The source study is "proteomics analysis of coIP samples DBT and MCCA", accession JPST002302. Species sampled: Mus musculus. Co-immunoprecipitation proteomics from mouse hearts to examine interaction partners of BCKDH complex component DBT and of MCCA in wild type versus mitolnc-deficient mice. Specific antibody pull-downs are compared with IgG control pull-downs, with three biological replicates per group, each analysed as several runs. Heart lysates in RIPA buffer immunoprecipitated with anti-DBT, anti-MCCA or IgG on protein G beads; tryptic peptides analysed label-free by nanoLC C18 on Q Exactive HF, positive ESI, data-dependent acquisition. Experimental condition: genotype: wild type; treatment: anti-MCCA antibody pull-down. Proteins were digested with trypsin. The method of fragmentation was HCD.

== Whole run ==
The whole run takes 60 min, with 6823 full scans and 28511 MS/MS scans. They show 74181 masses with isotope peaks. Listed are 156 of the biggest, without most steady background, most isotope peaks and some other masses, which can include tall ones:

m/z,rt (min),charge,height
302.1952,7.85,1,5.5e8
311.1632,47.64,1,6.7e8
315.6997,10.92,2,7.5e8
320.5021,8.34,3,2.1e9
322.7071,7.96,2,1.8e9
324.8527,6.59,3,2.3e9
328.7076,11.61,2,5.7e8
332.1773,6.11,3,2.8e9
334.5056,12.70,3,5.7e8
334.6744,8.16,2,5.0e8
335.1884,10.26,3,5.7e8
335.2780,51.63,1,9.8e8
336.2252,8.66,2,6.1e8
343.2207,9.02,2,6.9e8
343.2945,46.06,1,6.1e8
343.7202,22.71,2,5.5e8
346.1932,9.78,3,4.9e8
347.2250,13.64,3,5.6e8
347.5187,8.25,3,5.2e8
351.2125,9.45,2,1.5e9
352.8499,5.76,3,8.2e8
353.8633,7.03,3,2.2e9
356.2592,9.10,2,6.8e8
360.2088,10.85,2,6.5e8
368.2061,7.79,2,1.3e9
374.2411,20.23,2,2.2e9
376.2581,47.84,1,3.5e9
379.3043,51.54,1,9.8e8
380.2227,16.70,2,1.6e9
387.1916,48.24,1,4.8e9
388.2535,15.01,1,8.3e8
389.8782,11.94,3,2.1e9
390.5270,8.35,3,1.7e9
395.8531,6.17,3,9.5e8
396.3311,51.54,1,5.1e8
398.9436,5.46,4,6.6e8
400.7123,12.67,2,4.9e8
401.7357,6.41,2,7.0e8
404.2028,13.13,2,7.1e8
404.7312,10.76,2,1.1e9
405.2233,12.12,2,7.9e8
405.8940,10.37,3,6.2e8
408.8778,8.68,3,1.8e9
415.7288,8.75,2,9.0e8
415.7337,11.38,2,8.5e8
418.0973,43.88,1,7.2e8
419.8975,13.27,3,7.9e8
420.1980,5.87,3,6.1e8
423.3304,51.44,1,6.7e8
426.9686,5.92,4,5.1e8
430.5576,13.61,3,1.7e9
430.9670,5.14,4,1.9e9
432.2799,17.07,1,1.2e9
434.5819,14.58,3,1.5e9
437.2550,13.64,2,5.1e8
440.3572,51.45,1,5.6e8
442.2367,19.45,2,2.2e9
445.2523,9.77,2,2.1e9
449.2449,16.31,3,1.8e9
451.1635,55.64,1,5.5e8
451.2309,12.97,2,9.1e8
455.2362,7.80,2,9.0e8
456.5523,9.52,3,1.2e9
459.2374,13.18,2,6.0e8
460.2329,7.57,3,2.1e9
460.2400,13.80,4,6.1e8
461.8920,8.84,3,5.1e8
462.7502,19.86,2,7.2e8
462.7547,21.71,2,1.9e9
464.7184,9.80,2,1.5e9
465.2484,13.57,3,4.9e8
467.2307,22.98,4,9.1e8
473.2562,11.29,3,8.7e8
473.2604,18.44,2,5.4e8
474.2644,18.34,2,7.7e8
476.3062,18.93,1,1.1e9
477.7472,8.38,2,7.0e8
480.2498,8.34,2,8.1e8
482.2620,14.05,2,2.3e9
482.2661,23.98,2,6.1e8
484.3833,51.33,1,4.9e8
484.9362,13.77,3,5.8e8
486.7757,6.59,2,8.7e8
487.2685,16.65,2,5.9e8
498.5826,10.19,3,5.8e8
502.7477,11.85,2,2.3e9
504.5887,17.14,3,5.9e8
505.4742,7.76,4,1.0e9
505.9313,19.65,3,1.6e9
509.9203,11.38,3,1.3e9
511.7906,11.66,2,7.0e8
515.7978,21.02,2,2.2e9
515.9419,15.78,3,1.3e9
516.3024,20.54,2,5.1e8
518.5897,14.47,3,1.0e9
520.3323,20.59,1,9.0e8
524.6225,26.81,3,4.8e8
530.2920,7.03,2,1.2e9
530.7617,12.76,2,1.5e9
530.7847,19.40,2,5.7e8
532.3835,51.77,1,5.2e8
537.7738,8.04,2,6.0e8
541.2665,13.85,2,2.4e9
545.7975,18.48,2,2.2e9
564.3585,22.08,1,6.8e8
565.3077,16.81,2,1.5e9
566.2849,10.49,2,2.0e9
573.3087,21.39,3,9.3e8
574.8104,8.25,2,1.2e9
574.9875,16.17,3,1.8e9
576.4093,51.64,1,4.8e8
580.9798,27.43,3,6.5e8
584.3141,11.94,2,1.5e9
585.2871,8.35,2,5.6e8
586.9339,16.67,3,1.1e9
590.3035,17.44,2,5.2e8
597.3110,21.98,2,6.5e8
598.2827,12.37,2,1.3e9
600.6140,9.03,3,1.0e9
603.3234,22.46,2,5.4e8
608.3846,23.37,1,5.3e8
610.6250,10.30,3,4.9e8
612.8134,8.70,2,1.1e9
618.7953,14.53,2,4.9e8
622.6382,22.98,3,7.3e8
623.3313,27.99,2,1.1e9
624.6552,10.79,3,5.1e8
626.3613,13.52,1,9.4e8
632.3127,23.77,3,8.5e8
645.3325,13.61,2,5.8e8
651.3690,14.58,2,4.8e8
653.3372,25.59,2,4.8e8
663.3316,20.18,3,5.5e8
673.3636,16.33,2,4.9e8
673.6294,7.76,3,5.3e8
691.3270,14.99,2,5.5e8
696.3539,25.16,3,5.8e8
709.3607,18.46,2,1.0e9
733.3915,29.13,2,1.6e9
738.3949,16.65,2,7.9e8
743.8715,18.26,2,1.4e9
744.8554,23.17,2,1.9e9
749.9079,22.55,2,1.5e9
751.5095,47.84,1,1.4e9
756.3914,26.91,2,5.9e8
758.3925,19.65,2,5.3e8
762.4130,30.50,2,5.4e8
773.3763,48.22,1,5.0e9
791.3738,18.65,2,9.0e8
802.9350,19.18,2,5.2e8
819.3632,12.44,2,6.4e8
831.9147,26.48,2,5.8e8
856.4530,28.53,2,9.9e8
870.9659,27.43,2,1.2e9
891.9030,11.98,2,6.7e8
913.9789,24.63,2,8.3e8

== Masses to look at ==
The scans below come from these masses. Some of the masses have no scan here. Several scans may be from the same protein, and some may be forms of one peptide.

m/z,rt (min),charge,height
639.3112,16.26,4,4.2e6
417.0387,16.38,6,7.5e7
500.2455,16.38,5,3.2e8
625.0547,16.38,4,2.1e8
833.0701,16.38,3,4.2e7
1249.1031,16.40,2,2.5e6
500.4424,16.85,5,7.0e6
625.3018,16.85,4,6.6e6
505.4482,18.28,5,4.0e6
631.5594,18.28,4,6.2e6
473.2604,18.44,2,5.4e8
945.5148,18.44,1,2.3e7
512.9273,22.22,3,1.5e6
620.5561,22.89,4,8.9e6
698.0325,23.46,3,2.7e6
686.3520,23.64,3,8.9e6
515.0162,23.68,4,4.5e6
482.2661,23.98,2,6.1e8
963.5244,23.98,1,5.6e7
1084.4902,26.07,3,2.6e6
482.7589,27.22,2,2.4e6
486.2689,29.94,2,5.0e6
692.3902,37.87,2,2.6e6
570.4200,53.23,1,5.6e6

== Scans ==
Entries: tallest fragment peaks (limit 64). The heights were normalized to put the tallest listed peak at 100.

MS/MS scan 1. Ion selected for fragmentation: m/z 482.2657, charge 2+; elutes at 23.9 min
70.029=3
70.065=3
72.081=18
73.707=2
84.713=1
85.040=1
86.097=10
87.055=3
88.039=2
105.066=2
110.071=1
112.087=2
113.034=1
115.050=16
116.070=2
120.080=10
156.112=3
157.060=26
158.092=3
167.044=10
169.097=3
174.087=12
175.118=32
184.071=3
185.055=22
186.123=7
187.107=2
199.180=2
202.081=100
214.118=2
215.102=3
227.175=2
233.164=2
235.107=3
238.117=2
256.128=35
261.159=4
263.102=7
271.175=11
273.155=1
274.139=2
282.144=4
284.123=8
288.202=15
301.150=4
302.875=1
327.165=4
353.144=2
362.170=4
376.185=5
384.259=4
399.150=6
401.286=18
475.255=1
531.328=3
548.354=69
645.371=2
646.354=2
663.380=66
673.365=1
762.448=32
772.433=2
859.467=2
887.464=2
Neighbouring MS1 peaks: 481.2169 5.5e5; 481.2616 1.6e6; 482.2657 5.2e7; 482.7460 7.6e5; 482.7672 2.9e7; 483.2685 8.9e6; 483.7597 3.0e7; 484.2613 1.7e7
Peptide: SNVDFLLR
Confidence: 99%
From: Methylcrotonoyl-CoA carboxylase subunit alpha, mitochondrial (Mccc1, Q99MR8)
What each peak is:
m/z 202.08: b(2)+
m/z 548.35: y(4)+
m/z 663.38: y(5)+
m/z 762.45: y(6)+
m/z 175.12: y(1)+
m/z 185.06: b(2)-NH3+
m/z 401.29: y(3)+
m/z 72.08: immonium V
m/z 288.20: y(2)+
m/z 174.09: a(2)+
m/z 271.18: y(2)-NH3+
m/z 86.10: immonium L/I
m/z 120.08: immonium F
m/z 284.12: b(3)-NH3+
m/z 186.12: internal-NV-CO
m/z 263.10: internal-DF
m/z 399.15: b(4)-NH3+
m/z 376.19: internal-DFL
m/z 362.17: internal-VDF
m/z 384.26: y(3)-NH3+
m/z 261.16: internal-FL
m/z 301.15: b(3)+
m/z 158.09: y(1)-NH3+
m/z 87.06: immonium N
m/z 235.11: internal-DF-CO
m/z 215.10: internal-VD
m/z 184.07: b(2)-H2O+
m/z 531.33: y(4)-NH3+
m/z 233.16: internal-FL-CO
m/z 645.37: y(5)-H2O+
m/z 646.35: y(5)-NH3+
m/z 88.04: immonium D
m/z 214.12: internal-NV
m/z 227.18: internal-LL
m/z 187.11: internal-VD-CO
m/z 859.47: y(7)-NH3+
m/z 112.09: immonium R-NH3
m/z 199.18: internal-LL-CO
m/z 273.16: a(3)+
m/z 475.26: internal-VDFL

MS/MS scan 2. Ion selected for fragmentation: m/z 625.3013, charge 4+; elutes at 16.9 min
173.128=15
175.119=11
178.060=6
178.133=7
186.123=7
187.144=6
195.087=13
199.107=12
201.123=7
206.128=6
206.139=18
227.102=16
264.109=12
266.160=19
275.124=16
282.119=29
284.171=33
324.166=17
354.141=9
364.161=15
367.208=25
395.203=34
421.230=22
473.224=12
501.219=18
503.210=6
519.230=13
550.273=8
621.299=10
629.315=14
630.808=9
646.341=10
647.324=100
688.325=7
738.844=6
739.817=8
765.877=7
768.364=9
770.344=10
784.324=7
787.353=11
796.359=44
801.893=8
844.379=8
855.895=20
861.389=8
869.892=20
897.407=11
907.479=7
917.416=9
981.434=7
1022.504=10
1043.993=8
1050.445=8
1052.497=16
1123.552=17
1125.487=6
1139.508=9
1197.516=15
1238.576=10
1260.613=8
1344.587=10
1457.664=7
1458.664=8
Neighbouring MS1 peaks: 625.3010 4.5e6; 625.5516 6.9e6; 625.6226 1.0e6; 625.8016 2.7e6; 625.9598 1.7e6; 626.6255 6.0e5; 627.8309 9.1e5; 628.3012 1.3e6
Peptide: LSGHPEFEAGNVHTDFIPQ(deam)HHK
Confidence: 99%
From: Methylcrotonoyl-CoA carboxylase subunit alpha, mitochondrial (Mccc1, Q99MR8)
What each peak is:
m/z 647.32: y(5)+
m/z 796.36: b(15)++
m/z 395.20: b(4)+
m/z 284.17: y(2)+
m/z 282.12: internal-SGH
m/z 367.21: a(4)+
m/z 421.23: y(3)+
m/z 869.89: b(16)++
m/z 266.16: y(2)-H2O+
m/z 501.22: internal-PQ(deam)HH
m/z 324.17: y(5)++
m/z 1123.55: y(9)+
m/z 227.10: internal-PE
m/z 1052.50: y(18)++
m/z 275.12: internal-HH
m/z 364.16: internal-HPE
m/z 173.13: a(2)+
m/z 195.09: internal-GH
m/z 199.11: internal-PE-CO
m/z 264.11: internal-SGH-H2O
m/z 787.35: b(15)-H2O++
m/z 897.41: b(8)+
m/z 621.30: b(6)+
m/z 1022.50: y(8)+
m/z 1238.58: b(12)+
m/z 630.81: y(10)++
m/z 1139.51: b(11)+
m/z 354.14: internal-HTD
m/z 768.36: b(7)+
m/z 1260.61: y(10)+
m/z 1458.66: b(14)-H2O+
m/z 1043.99: y(18)-NH3++
m/z 550.27: y(4)+
m/z 201.12: b(2)+
m/z 907.48: y(7)+
m/z 688.33: b(13)++
m/z 765.88: y(13)++
m/z 503.21: internal-PEFE
m/z 738.84: b(14)++

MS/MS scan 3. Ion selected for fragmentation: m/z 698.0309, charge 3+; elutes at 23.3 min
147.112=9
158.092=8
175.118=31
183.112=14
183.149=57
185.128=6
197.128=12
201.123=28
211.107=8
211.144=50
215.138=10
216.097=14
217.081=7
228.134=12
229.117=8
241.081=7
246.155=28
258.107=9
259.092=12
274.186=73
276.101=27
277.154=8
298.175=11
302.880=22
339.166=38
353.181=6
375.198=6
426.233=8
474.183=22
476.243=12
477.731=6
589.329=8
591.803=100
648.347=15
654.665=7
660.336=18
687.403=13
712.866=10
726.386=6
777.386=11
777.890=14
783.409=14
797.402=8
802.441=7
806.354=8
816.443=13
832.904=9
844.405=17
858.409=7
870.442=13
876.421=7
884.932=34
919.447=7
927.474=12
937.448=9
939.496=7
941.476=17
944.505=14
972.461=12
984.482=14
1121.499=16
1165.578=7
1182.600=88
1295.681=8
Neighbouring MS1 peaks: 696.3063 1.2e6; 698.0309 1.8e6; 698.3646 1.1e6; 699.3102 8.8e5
Peptide: IPLSQEEIPLQGH(cam)AFEAR
Confidence: 70%
From: Methylcrotonoyl-CoA carboxylase subunit alpha, mitochondrial (Mccc1, Q99MR8), if the peptide is right
What each peak is:
m/z 591.80: y(10)++
m/z 1182.60: y(10)+
m/z 183.15: a(2)+
m/z 211.14: b(2)+
m/z 884.93: y(15)++
m/z 175.12: y(1)+
m/z 201.12: internal-LS
m/z 246.16: y(2)+
m/z 474.18: internal-SQEE
m/z 660.34: y(17)+++
m/z 941.48: y(16)++
m/z 844.41: y(7)+
m/z 648.35: y(11)++
m/z 183.11: internal-LS-H2O
m/z 216.10: internal-SQ
m/z 777.89: y(13)++ isotope
m/z 972.46: y(8)+
m/z 259.09: internal-EE
m/z 777.39: y(13)++
m/z 298.18: internal-PLS
m/z 712.87: y(12)++
m/z 258.11: internal-QE
m/z 832.90: y(14)-NH3++
m/z 797.40: b(7)+
m/z 426.23: internal-PLSQ
m/z 1295.68: y(11)+
m/z 158.09: y(1)-NH3+
m/z 241.08: internal-EE-H2O
m/z 876.42: y(15)-NH3++
m/z 1165.58: y(10)-NH3+
m/z 375.20: y(3)+
m/z 477.73: y(8)-H2O++

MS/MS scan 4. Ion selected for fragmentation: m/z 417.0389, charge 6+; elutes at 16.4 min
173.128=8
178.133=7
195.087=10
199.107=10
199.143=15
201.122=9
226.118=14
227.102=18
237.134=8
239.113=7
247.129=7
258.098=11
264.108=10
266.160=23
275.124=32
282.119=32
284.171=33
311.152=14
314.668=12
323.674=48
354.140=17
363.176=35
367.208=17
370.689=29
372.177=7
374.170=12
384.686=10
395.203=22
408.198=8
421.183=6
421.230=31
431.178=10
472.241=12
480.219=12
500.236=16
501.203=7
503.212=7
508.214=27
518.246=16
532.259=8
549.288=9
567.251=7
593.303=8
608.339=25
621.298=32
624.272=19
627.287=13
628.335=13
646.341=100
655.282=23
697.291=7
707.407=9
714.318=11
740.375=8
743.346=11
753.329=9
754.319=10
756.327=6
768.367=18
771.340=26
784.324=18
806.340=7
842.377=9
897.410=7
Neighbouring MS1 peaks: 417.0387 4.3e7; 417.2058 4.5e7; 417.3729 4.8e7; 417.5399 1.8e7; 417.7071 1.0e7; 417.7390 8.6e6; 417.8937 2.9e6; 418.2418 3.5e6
Relative to scan 2, this peptide measures about 0.99 Da lighter. Shared peaks include that scan's b(2)+, b(4)+, b(6)+, b(7)+, b(8)+, y(2)+ and y(3)+. Shifted by that mass, divided by the ion's charge: that scan's y(4)+ to 549.29, y(5)+ to 646.34, y(5)++ to 323.67.
Peptide: LSGHPEFEAGNVHTDFIPQHHK
Confidence: 90%
From: Methylcrotonoyl-CoA carboxylase subunit alpha, mitochondrial (Mccc1, Q99MR8)
What each peak is:
m/z 646.34: y(5)+
m/z 323.67: y(5)++
m/z 363.18: internal-PQH
m/z 284.17: y(2)+
m/z 621.30: b(6)+
m/z 282.12: internal-SGH
m/z 421.23: y(3)+
m/z 266.16: y(2)-H2O+
m/z 395.20: b(4)+
m/z 768.37: b(7)+
m/z 367.21: a(4)+
m/z 354.14: internal-HTD
m/z 500.24: internal-PQHH
m/z 311.15: b(6)++
m/z 374.17: internal-PEF
m/z 264.11: internal-SGH-H2O
m/z 384.69: b(7)++
m/z 549.29: y(4)+
m/z 201.12: b(2)+
m/z 173.13: a(2)+
m/z 408.20: internal-GNVH
m/z 593.30: a(6)+
m/z 532.26: y(4)-NH3+
m/z 740.38: a(7)+
m/z 503.21: internal-PEFE
m/z 897.41: b(8)+
m/z 421.18: internal-GHPE

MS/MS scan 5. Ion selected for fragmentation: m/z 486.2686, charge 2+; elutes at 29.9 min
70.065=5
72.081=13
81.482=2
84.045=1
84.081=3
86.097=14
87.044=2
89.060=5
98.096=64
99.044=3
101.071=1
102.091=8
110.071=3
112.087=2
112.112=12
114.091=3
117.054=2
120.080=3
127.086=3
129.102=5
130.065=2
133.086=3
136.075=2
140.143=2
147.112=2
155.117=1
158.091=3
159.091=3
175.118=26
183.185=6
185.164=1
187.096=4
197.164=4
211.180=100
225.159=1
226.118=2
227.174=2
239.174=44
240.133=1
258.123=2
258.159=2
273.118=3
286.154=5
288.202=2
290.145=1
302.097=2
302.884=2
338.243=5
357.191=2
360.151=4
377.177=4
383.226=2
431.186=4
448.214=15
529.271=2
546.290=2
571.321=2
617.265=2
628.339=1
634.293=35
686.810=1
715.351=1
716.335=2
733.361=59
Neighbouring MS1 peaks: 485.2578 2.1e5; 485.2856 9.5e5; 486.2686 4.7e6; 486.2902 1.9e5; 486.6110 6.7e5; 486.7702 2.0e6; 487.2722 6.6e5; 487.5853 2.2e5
Peptide: (+26)-LVVWASDR
Confidence: 85%
From: Methylcrotonoyl-CoA carboxylase subunit alpha, mitochondrial (Mccc1, Q99MR8)
What each peak is:
m/z 211.18: a(2)+
m/z 733.36: y(6)+
m/z 239.17: b(2)+
m/z 634.29: y(5)+
m/z 175.12: y(1)+
m/z 448.21: y(4)+
m/z 86.10: immonium L/I
m/z 72.08: immonium V
m/z 112.11: a(1)+
m/z 286.15: internal-VW
m/z 338.24: b(3)+
m/z 377.18: y(3)+
m/z 360.15: y(3)-NH3+
m/z 431.19: y(4)-NH3+
m/z 159.09: immonium W
m/z 273.12: y(2)-NH3+
m/z 158.09: y(1)-NH3+
m/z 617.27: y(5)-NH3+
m/z 357.19: internal-VWA
m/z 258.16: internal-VW-CO
m/z 716.34: y(6)-NH3+
m/z 112.09: immonium R-NH3
m/z 258.12: internal-WA
m/z 715.35: y(6)-H2O+
m/z 290.15: y(2)+

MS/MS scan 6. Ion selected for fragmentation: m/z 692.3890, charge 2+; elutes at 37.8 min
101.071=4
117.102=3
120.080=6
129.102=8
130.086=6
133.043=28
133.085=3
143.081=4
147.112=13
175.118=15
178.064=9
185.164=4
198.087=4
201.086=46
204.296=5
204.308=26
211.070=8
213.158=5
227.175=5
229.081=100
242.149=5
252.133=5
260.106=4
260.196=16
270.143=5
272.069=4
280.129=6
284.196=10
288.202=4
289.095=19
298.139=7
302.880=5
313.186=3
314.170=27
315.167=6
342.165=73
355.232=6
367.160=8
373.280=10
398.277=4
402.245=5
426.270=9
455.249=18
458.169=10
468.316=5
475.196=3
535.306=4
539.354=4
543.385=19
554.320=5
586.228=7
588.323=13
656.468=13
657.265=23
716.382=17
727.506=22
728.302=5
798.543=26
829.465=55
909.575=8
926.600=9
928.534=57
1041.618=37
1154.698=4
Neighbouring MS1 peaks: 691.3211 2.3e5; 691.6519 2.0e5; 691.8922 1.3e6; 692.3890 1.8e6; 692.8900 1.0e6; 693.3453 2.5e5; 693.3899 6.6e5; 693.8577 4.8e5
Peptide: E(-h2o)SVC(cam)QAALGLILK
Confidence: 55%
Competing matches: ES(-h2o)VC(cam)QAALGLILK, probability 35%
From: Methylcrotonoyl-CoA carboxylase subunit alpha, mitochondrial (Mccc1, Q99MR8)
What each peak is, assuming the first:
m/z 133.04: immonium C(cam)
m/z 798.54: y(8)+
m/z 657.27: b(6)+
m/z 727.51: y(7)+
m/z 543.39: y(5)+
m/z 260.20: y(2)+
m/z 147.11: y(1)+
m/z 656.47: y(6)+
m/z 284.20: internal-LGL
m/z 458.17: b(4)+
m/z 373.28: y(3)+
m/z 926.60: y(9)+
m/z 129.10: y(1)-H2O+
m/z 909.58: y(9)-NH3+
m/z 586.23: b(5)+
m/z 298.14: b(3)+
m/z 355.23: internal-ALGL
m/z 130.09: y(1)-NH3+
m/z 280.13: b(3)-H2O+
m/z 270.14: a(3)+
m/z 242.15: internal-ALG
m/z 728.30: b(7)+
m/z 101.07: immonium Q
m/z 535.31: y(10)-NH3++
m/z 475.20: internal-SVC(cam)Q
m/z 313.19: internal-AALG

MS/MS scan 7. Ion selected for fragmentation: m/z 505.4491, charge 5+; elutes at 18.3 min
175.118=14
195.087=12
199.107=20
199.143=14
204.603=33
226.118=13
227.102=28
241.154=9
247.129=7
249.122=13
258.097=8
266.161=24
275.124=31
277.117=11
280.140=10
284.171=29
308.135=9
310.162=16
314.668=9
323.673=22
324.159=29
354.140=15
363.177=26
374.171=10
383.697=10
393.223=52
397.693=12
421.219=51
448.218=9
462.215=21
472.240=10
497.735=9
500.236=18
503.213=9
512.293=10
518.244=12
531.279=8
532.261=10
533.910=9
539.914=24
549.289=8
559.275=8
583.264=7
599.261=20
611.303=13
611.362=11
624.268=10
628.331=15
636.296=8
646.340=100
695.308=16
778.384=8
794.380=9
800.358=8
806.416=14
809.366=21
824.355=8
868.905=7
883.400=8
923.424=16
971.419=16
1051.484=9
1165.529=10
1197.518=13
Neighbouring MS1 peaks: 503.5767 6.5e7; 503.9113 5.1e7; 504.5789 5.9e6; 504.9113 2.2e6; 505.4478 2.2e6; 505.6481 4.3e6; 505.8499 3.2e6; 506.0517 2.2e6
Against scan 4, this peptide measures about 26.02 Da heavier. Shared peaks include scan 4's y(2)+, y(4)+, y(5)+ and y(5)++. Moved by the same mass, divided by the ion's charge: scan 4's b(4)+ to 421.22, b(6)++ to 324.16, b(7)+ to 794.38, b(7)++ to 397.69, b(8)+ to 923.42.
Peptide: (+26)-LSGHPEFEAGNVHTDFIPQHHK
Confidence: 85%
From: Methylcrotonoyl-CoA carboxylase subunit alpha, mitochondrial (Mccc1, Q99MR8)
What each peak is:
m/z 646.34: y(5)+
m/z 393.22: a(4)+
m/z 421.22: b(4)+
m/z 324.16: b(6)++
m/z 284.17: y(2)+
m/z 363.18: internal-PQH
m/z 266.16: y(2)-H2O+
m/z 539.91: b(15)+++
m/z 323.67: y(5)++
m/z 809.37: b(15)++
m/z 462.22: b(8)++
m/z 500.24: internal-PQHH
m/z 923.42: b(8)+
m/z 354.14: internal-HTD
m/z 199.14: a(2)+
m/z 397.69: b(7)++
m/z 1165.53: b(11)+
m/z 532.26: y(4)-NH3+
m/z 374.17: internal-PEF
m/z 1051.48: b(10)+
m/z 497.74: b(9)++
m/z 503.21: internal-PEFE
m/z 794.38: b(7)+
m/z 800.36: b(15)-H2O++
m/z 549.29: y(4)+
m/z 531.28: y(4)-H2O+
m/z 583.26: b(11)++

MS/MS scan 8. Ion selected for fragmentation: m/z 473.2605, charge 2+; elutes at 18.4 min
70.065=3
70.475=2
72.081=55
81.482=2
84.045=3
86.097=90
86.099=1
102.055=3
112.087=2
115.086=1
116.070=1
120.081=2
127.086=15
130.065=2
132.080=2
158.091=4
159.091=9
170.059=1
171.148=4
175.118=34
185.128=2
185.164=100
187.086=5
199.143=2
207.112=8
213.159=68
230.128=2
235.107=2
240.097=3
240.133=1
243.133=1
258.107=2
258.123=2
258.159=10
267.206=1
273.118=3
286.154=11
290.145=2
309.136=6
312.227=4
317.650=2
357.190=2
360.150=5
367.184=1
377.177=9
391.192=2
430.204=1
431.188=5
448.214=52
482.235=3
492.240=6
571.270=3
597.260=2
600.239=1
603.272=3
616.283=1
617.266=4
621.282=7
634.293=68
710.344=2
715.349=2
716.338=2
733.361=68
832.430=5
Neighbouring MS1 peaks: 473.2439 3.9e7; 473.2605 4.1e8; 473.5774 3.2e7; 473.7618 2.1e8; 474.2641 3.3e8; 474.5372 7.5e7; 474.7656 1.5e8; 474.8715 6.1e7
Against scan 5, this peptide measures about 26.02 Da lighter. Recurring here: that scan's y(1)+, y(2)+, y(3)+, y(4)+, y(5)+ and y(6)+. Moved by the same mass: scan 5's b(2)+ to 213.16, b(3)+ to 312.23.
Peptide: LVVWASDR
Confidence: 99%
From: Methylcrotonoyl-CoA carboxylase subunit alpha, mitochondrial (Mccc1, Q99MR8)
What each peak is:
m/z 185.16: a(2)+
m/z 86.10: immonium L/I
m/z 733.36: y(6)+
m/z 634.29: y(5)+
m/z 213.16: b(2)+
m/z 72.08: immonium V
m/z 448.21: y(4)+
m/z 175.12: y(1)+
m/z 286.15: internal-VW
m/z 258.16: internal-VW-CO
m/z 377.18: y(3)+
m/z 159.09: immonium W
m/z 309.14: y(5)-NH3++
m/z 360.15: y(3)-NH3+
m/z 832.43: y(7)+
m/z 431.19: y(4)-NH3+
m/z 171.15: internal-VV-CO
m/z 158.09: y(1)-NH3+
m/z 312.23: b(3)+
m/z 617.27: y(5)-NH3+
m/z 273.12: y(2)-NH3+
m/z 357.19: internal-VWA
m/z 258.12: internal-WA
m/z 716.34: y(6)-NH3+
m/z 112.09: immonium R-NH3
m/z 199.14: internal-VV
m/z 317.65: y(5)++
m/z 290.15: y(2)+
m/z 715.35: y(6)-H2O+
m/z 230.13: internal-WA-CO
m/z 616.28: y(5)-H2O+
m/z 367.18: y(6)++
m/z 430.20: y(4)-H2O+
Further peaks fit a co-eluting peptide: LAEQELIETSER [z=3] - b(2)+ 185.13, y(3)+ 391.19, y(4)+ 492.24, b(5)+ 571.27, y(5)+ 621.28

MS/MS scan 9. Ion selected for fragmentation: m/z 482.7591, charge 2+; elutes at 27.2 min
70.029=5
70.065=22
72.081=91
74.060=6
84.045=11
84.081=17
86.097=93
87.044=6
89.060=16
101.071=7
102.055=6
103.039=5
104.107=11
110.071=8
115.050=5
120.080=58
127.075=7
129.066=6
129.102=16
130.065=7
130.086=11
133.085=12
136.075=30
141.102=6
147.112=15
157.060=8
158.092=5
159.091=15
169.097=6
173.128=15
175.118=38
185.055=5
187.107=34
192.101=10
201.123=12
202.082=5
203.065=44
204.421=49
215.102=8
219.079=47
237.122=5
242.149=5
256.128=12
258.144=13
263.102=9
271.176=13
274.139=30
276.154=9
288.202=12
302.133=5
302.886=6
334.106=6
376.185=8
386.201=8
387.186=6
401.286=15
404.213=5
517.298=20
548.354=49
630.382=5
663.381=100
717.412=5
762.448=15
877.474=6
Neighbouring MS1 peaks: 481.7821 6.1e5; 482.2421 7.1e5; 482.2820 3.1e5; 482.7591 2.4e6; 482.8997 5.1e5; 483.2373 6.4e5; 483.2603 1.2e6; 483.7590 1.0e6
Against scan 1, this peptide measures about 0.99 Da heavier. Recurring here: scan 1's y(1)+, y(2)+, y(3)+, y(4)+, y(5)+ and y(6)+. Moved by the same mass: that scan's b(2)+ to 203.07, b(3)+ to 302.13.
Peptide: SN(deam)VDFLLR
Confidence: 99%
From: Methylcrotonoyl-CoA carboxylase subunit alpha, mitochondrial (Mccc1, Q99MR8)
What each peak is:
m/z 663.38: y(5)+
m/z 86.10: immonium L/I
m/z 72.08: immonium V
m/z 120.08: immonium F
m/z 548.35: y(4)+
m/z 203.07: b(2)+
m/z 175.12: y(1)+
m/z 187.11: internal-N(deam)V-CO
m/z 274.14: a(3)+
m/z 401.29: y(3)+
m/z 762.45: y(6)+
m/z 271.18: y(2)-NH3+
m/z 288.20: y(2)+
m/z 263.10: internal-DF
m/z 215.10: internal-N(deam)V
m/z 376.19: internal-DFL
m/z 877.47: y(7)+
m/z 185.06: b(2)-H2O+
m/z 158.09: y(1)-NH3+
m/z 302.13: b(3)+

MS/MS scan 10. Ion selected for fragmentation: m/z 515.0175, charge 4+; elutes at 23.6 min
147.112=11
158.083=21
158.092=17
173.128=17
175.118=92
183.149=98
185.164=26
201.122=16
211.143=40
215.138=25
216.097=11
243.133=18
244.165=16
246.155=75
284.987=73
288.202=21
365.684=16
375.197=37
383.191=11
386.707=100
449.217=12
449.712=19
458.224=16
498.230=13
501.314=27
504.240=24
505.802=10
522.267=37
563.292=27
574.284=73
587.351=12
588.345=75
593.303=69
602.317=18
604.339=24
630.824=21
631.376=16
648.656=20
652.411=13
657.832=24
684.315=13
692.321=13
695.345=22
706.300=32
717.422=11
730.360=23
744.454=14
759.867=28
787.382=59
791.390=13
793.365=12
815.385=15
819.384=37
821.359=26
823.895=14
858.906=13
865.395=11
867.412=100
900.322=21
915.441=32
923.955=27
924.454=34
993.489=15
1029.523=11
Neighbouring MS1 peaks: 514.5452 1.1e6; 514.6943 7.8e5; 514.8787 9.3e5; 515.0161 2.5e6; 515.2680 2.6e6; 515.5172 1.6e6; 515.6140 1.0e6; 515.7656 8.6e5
Peptide: IPLSQEEIPLQGHAFEAR and a sodium ion in place of a proton (+21.982 Da), position not fixed by the fragments
Confidence: 90%
From: Methylcrotonoyl-CoA carboxylase subunit alpha, mitochondrial (Mccc1, Q99MR8)
What each peak is:
m/z 867.41: y(15)++
m/z 183.15: a(2)+
m/z 175.12: y(1)+
m/z 246.16: y(2)+
m/z 593.30: y(5)+
m/z 787.38: y(7)+
m/z 211.14: b(2)+
m/z 375.20: y(3)+
m/z 522.27: y(4)+
m/z 819.38: b(7)+
m/z 924.45: y(16)++ isotope
m/z 706.30: internal-PLSQEE(na)
m/z 915.44: y(8)+
m/z 759.87: y(13)++
m/z 563.29: y(10)++
m/z 923.96: y(16)++
m/z 730.36: y(6)+
m/z 695.35: y(12)++
m/z 648.66: y(17)+++
m/z 449.71: y(8)-NH3++
m/z 173.13: internal-LS-CO
m/z 158.09: y(1)-NH3+
m/z 458.22: y(8)++
m/z 201.12: internal-LS
m/z 365.68: y(6)++
m/z 815.39: y(14)-NH3++
m/z 823.90: y(14)++
m/z 858.91: y(15)-NH3++
m/z 791.39: a(7)+
m/z 449.22: y(8)-H2O++
m/z 216.10: internal-SQ
m/z 1029.52: b(9)+

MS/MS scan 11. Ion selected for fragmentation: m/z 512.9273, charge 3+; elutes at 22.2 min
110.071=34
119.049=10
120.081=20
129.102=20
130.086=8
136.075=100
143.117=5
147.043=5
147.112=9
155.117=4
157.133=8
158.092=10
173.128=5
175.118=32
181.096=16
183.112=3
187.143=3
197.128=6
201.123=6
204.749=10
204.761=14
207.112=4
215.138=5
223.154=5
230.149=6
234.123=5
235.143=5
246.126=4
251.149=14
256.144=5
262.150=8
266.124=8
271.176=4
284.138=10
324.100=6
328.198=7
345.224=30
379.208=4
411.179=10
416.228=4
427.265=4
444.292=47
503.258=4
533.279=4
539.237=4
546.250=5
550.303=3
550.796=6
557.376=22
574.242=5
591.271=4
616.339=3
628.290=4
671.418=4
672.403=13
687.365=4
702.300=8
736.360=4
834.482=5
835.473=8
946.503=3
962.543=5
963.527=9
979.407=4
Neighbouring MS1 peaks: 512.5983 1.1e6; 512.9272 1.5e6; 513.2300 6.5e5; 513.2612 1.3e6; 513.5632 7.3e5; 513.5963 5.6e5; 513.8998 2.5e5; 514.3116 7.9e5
Peptide: YC(cam)LHQYN(deam)IVGLR
Confidence: 75%
Competing matches: YC(cam)LHQYNIVGLR via the M+1 peak, probability 20%
From: Methylcrotonoyl-CoA carboxylase subunit alpha, mitochondrial (Mccc1, Q99MR8)
What each peak is, assuming the first:
m/z 136.08: immonium Y
m/z 444.29: y(4)+
m/z 110.07: immonium H
m/z 175.12: y(1)+
m/z 345.22: y(3)+
m/z 557.38: y(5)+
m/z 251.15: internal-LH
m/z 672.40: y(6)+
m/z 158.09: y(1)-NH3+
m/z 411.18: internal-C(cam)LH
m/z 963.53: y(8)+
m/z 702.30: b(5)+
m/z 266.12: internal-HQ
m/z 835.47: y(7)+
m/z 328.20: y(3)-NH3+
m/z 324.10: b(2)+
m/z 550.80: y(9)++
m/z 574.24: b(4)+
m/z 546.25: a(4)+
m/z 223.15: internal-LH-CO
m/z 379.21: internal-LHQ
m/z 427.27: y(4)-NH3+
m/z 271.18: y(2)-NH3+
m/z 539.24: internal-C(cam)LHQ
m/z 946.50: y(8)-NH3+

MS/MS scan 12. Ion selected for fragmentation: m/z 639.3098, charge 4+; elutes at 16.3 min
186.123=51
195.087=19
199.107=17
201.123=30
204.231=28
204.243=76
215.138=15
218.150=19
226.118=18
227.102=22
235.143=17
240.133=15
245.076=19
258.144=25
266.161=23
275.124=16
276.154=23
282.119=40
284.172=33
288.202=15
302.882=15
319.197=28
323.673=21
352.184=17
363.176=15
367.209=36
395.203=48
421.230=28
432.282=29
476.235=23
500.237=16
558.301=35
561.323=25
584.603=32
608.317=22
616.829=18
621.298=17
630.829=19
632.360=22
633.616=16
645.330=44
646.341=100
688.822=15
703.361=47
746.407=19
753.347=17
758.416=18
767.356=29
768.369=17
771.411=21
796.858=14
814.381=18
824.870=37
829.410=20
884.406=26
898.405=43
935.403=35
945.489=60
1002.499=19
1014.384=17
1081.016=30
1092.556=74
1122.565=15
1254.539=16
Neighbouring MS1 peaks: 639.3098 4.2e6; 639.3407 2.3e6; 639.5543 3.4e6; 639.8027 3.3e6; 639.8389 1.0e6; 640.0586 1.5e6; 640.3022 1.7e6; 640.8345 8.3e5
Against scan 4, this peptide measures about 57.02 Da heavier. Shared peaks include scan 4's b(2)+, b(4)+, b(6)+, b(7)+, y(2)+, y(3)+, y(5)+ and y(5)++.
Peptide: LSGHPEFEAGNVH(cam)TDFIPQHHK
Confidence: 65%
From: Methylcrotonoyl-CoA carboxylase subunit alpha, mitochondrial (Mccc1, Q99MR8), if the peptide is right
What each peak is:
m/z 646.34: y(5)+
m/z 395.20: b(4)+
m/z 898.41: b(16)++
m/z 282.12: internal-SGH
m/z 824.87: b(15)++
m/z 367.21: a(4)+
m/z 284.17: y(2)+
m/z 201.12: b(2)+
m/z 767.36: b(14)++
m/z 421.23: y(3)+
m/z 258.14: b(3)+
m/z 266.16: y(2)-H2O+
m/z 323.67: y(5)++
m/z 829.41: y(14)++
m/z 814.38: y(21)+++
m/z 621.30: b(6)+
m/z 768.37: b(7)+
m/z 500.24: internal-PQHH
m/z 1122.57: y(9)+
m/z 363.18: internal-PQH
m/z 240.13: b(3)-H2O+

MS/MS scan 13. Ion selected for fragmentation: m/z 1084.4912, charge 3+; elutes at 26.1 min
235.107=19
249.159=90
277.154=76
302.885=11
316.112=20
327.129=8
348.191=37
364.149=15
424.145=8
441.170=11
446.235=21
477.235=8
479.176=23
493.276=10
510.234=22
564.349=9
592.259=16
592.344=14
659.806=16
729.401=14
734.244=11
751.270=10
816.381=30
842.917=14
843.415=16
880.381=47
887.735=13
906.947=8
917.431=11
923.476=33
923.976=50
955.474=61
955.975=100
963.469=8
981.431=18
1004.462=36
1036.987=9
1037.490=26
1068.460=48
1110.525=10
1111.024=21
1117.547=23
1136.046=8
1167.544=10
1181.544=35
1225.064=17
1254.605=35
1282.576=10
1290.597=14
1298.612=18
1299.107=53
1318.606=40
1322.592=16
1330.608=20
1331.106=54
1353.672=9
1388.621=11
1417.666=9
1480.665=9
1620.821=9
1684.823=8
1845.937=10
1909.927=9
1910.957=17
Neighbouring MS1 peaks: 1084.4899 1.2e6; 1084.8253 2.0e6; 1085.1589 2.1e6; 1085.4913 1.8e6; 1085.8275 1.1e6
Peptide: IYAEDPDNNFM(diox)PGAGPLVHLSTPSADM(ox)STR
Confidence: 90%
From: Methylcrotonoyl-CoA carboxylase subunit alpha, mitochondrial (Mccc1, Q99MR8)
What each peak is:
m/z 955.98: y(19)++ isotope
m/z 249.16: a(2)+
m/z 277.15: b(2)+
m/z 955.47: y(19)++
m/z 1331.11: y(25)++ isotope
m/z 1299.11: y(25)-CH4SO++ isotope
m/z 923.98: y(19)-CH4SO++ isotope
m/z 1068.46: y(10)+
m/z 880.38: y(8)+
m/z 1318.61: y(12)+
m/z 348.19: b(3)+
m/z 1004.46: y(10)-CH4SO+
m/z 1254.61: y(12)-CH4SO+
m/z 1181.54: y(11)+
m/z 923.48: y(19)-CH4SO++
m/z 816.38: y(8)-CH4SO+
m/z 479.18: internal-YAED
m/z 1117.55: y(11)-CH4SO+
m/z 510.23: y(4)+
m/z 1111.02: y(21)++ isotope
m/z 446.24: y(4)-CH4SO+
m/z 1330.61: y(25)++
m/z 316.11: internal-AED
m/z 235.11: internal-YA
m/z 981.43: y(9)+
m/z 1298.61: y(25)-CH4SO++
m/z 659.81: y(12)++
m/z 843.42: y(16)++ isotope
m/z 592.26: b(5)+
m/z 364.15: internal-YAE
m/z 842.92: y(16)++
m/z 441.17: internal-PDNN
m/z 917.43: y(9)-CH4SO+
m/z 751.27: internal-PDNNFM(diox)
m/z 1845.94: y(19)-CH4SO+
m/z 1110.53: y(21)++
m/z 1167.54: y(22)++
m/z 493.28: internal-PGAGPL
m/z 1909.93: y(19)+
m/z 1353.67: y(13)-CH4SO+
m/z 1417.67: y(13)+
m/z 1036.99: y(20)++
m/z 1620.82: y(16)-CH4SO+
m/z 906.95: y(18)++
m/z 327.13: internal-PDN
m/z 477.24: b(4)+
m/z 1684.82: y(16)+

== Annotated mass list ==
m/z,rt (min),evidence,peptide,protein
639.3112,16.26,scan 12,LSGHPEFEAGNVH(cam)TDFIPQHHK (uncertain),"Mccc1, if the peptide is right"
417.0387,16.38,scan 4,LSGHPEFEAGNVHTDFIPQHHK,Mccc1
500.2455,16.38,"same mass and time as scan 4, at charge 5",LSGHPEFEAGNVHTDFIPQHHK,Mccc1
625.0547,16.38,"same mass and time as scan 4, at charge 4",LSGHPEFEAGNVHTDFIPQHHK,Mccc1
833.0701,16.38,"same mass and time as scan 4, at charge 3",LSGHPEFEAGNVHTDFIPQHHK,Mccc1
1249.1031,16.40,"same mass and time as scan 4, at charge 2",LSGHPEFEAGNVHTDFIPQHHK,Mccc1
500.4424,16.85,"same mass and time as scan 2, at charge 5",LSGHPEFEAGNVHTDFIPQ(deam)HHK,Mccc1
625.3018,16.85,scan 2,LSGHPEFEAGNVHTDFIPQ(deam)HHK,Mccc1
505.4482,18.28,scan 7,(+26)-LSGHPEFEAGNVHTDFIPQHHK,Mccc1
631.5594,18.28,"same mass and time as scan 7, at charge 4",(+26)-LSGHPEFEAGNVHTDFIPQHHK,Mccc1
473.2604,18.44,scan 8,LVVWASDR,Mccc1
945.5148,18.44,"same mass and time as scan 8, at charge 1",LVVWASDR,Mccc1
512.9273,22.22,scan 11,YC(cam)LHQYN(deam)IVGLR (uncertain),Mccc1
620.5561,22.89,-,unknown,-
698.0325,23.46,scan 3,IPLSQEEIPLQGH(cam)AFEAR (uncertain),"Mccc1, if the peptide is right"
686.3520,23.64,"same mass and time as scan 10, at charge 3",IPLSQEEIPLQGHAFEAR with a sodium ion in place of a proton (+21.982 Da); the site is not settled,Mccc1
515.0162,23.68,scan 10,IPLSQEEIPLQGHAFEAR with a sodium ion in place of a proton (+21.982 Da); the site is not settled,Mccc1
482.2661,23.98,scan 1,SNVDFLLR,Mccc1
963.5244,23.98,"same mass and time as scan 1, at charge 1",SNVDFLLR,Mccc1
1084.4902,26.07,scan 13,IYAEDPDNNFM(diox)PGAGPLVHLSTPSADM(ox)STR,Mccc1
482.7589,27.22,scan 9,SN(deam)VDFLLR,Mccc1
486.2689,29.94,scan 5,(+26)-LVVWASDR,Mccc1
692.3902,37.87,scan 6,E(-h2o)SVC(cam)QAALGLILK (site uncertain),Mccc1
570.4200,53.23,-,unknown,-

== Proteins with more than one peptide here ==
- Scans 1, 2, 4, 5, 6, 7, 8, 9, 10, 11 and 13: 7 peptides of Methylcrotonoyl-CoA carboxylase subunit alpha, mitochondrial (Mccc1, Q99MR8). These scans cover residues 364-411, 433-440, 449-490 and 502-514 of its 717 residues. Scans 3 and 12 may belong here too.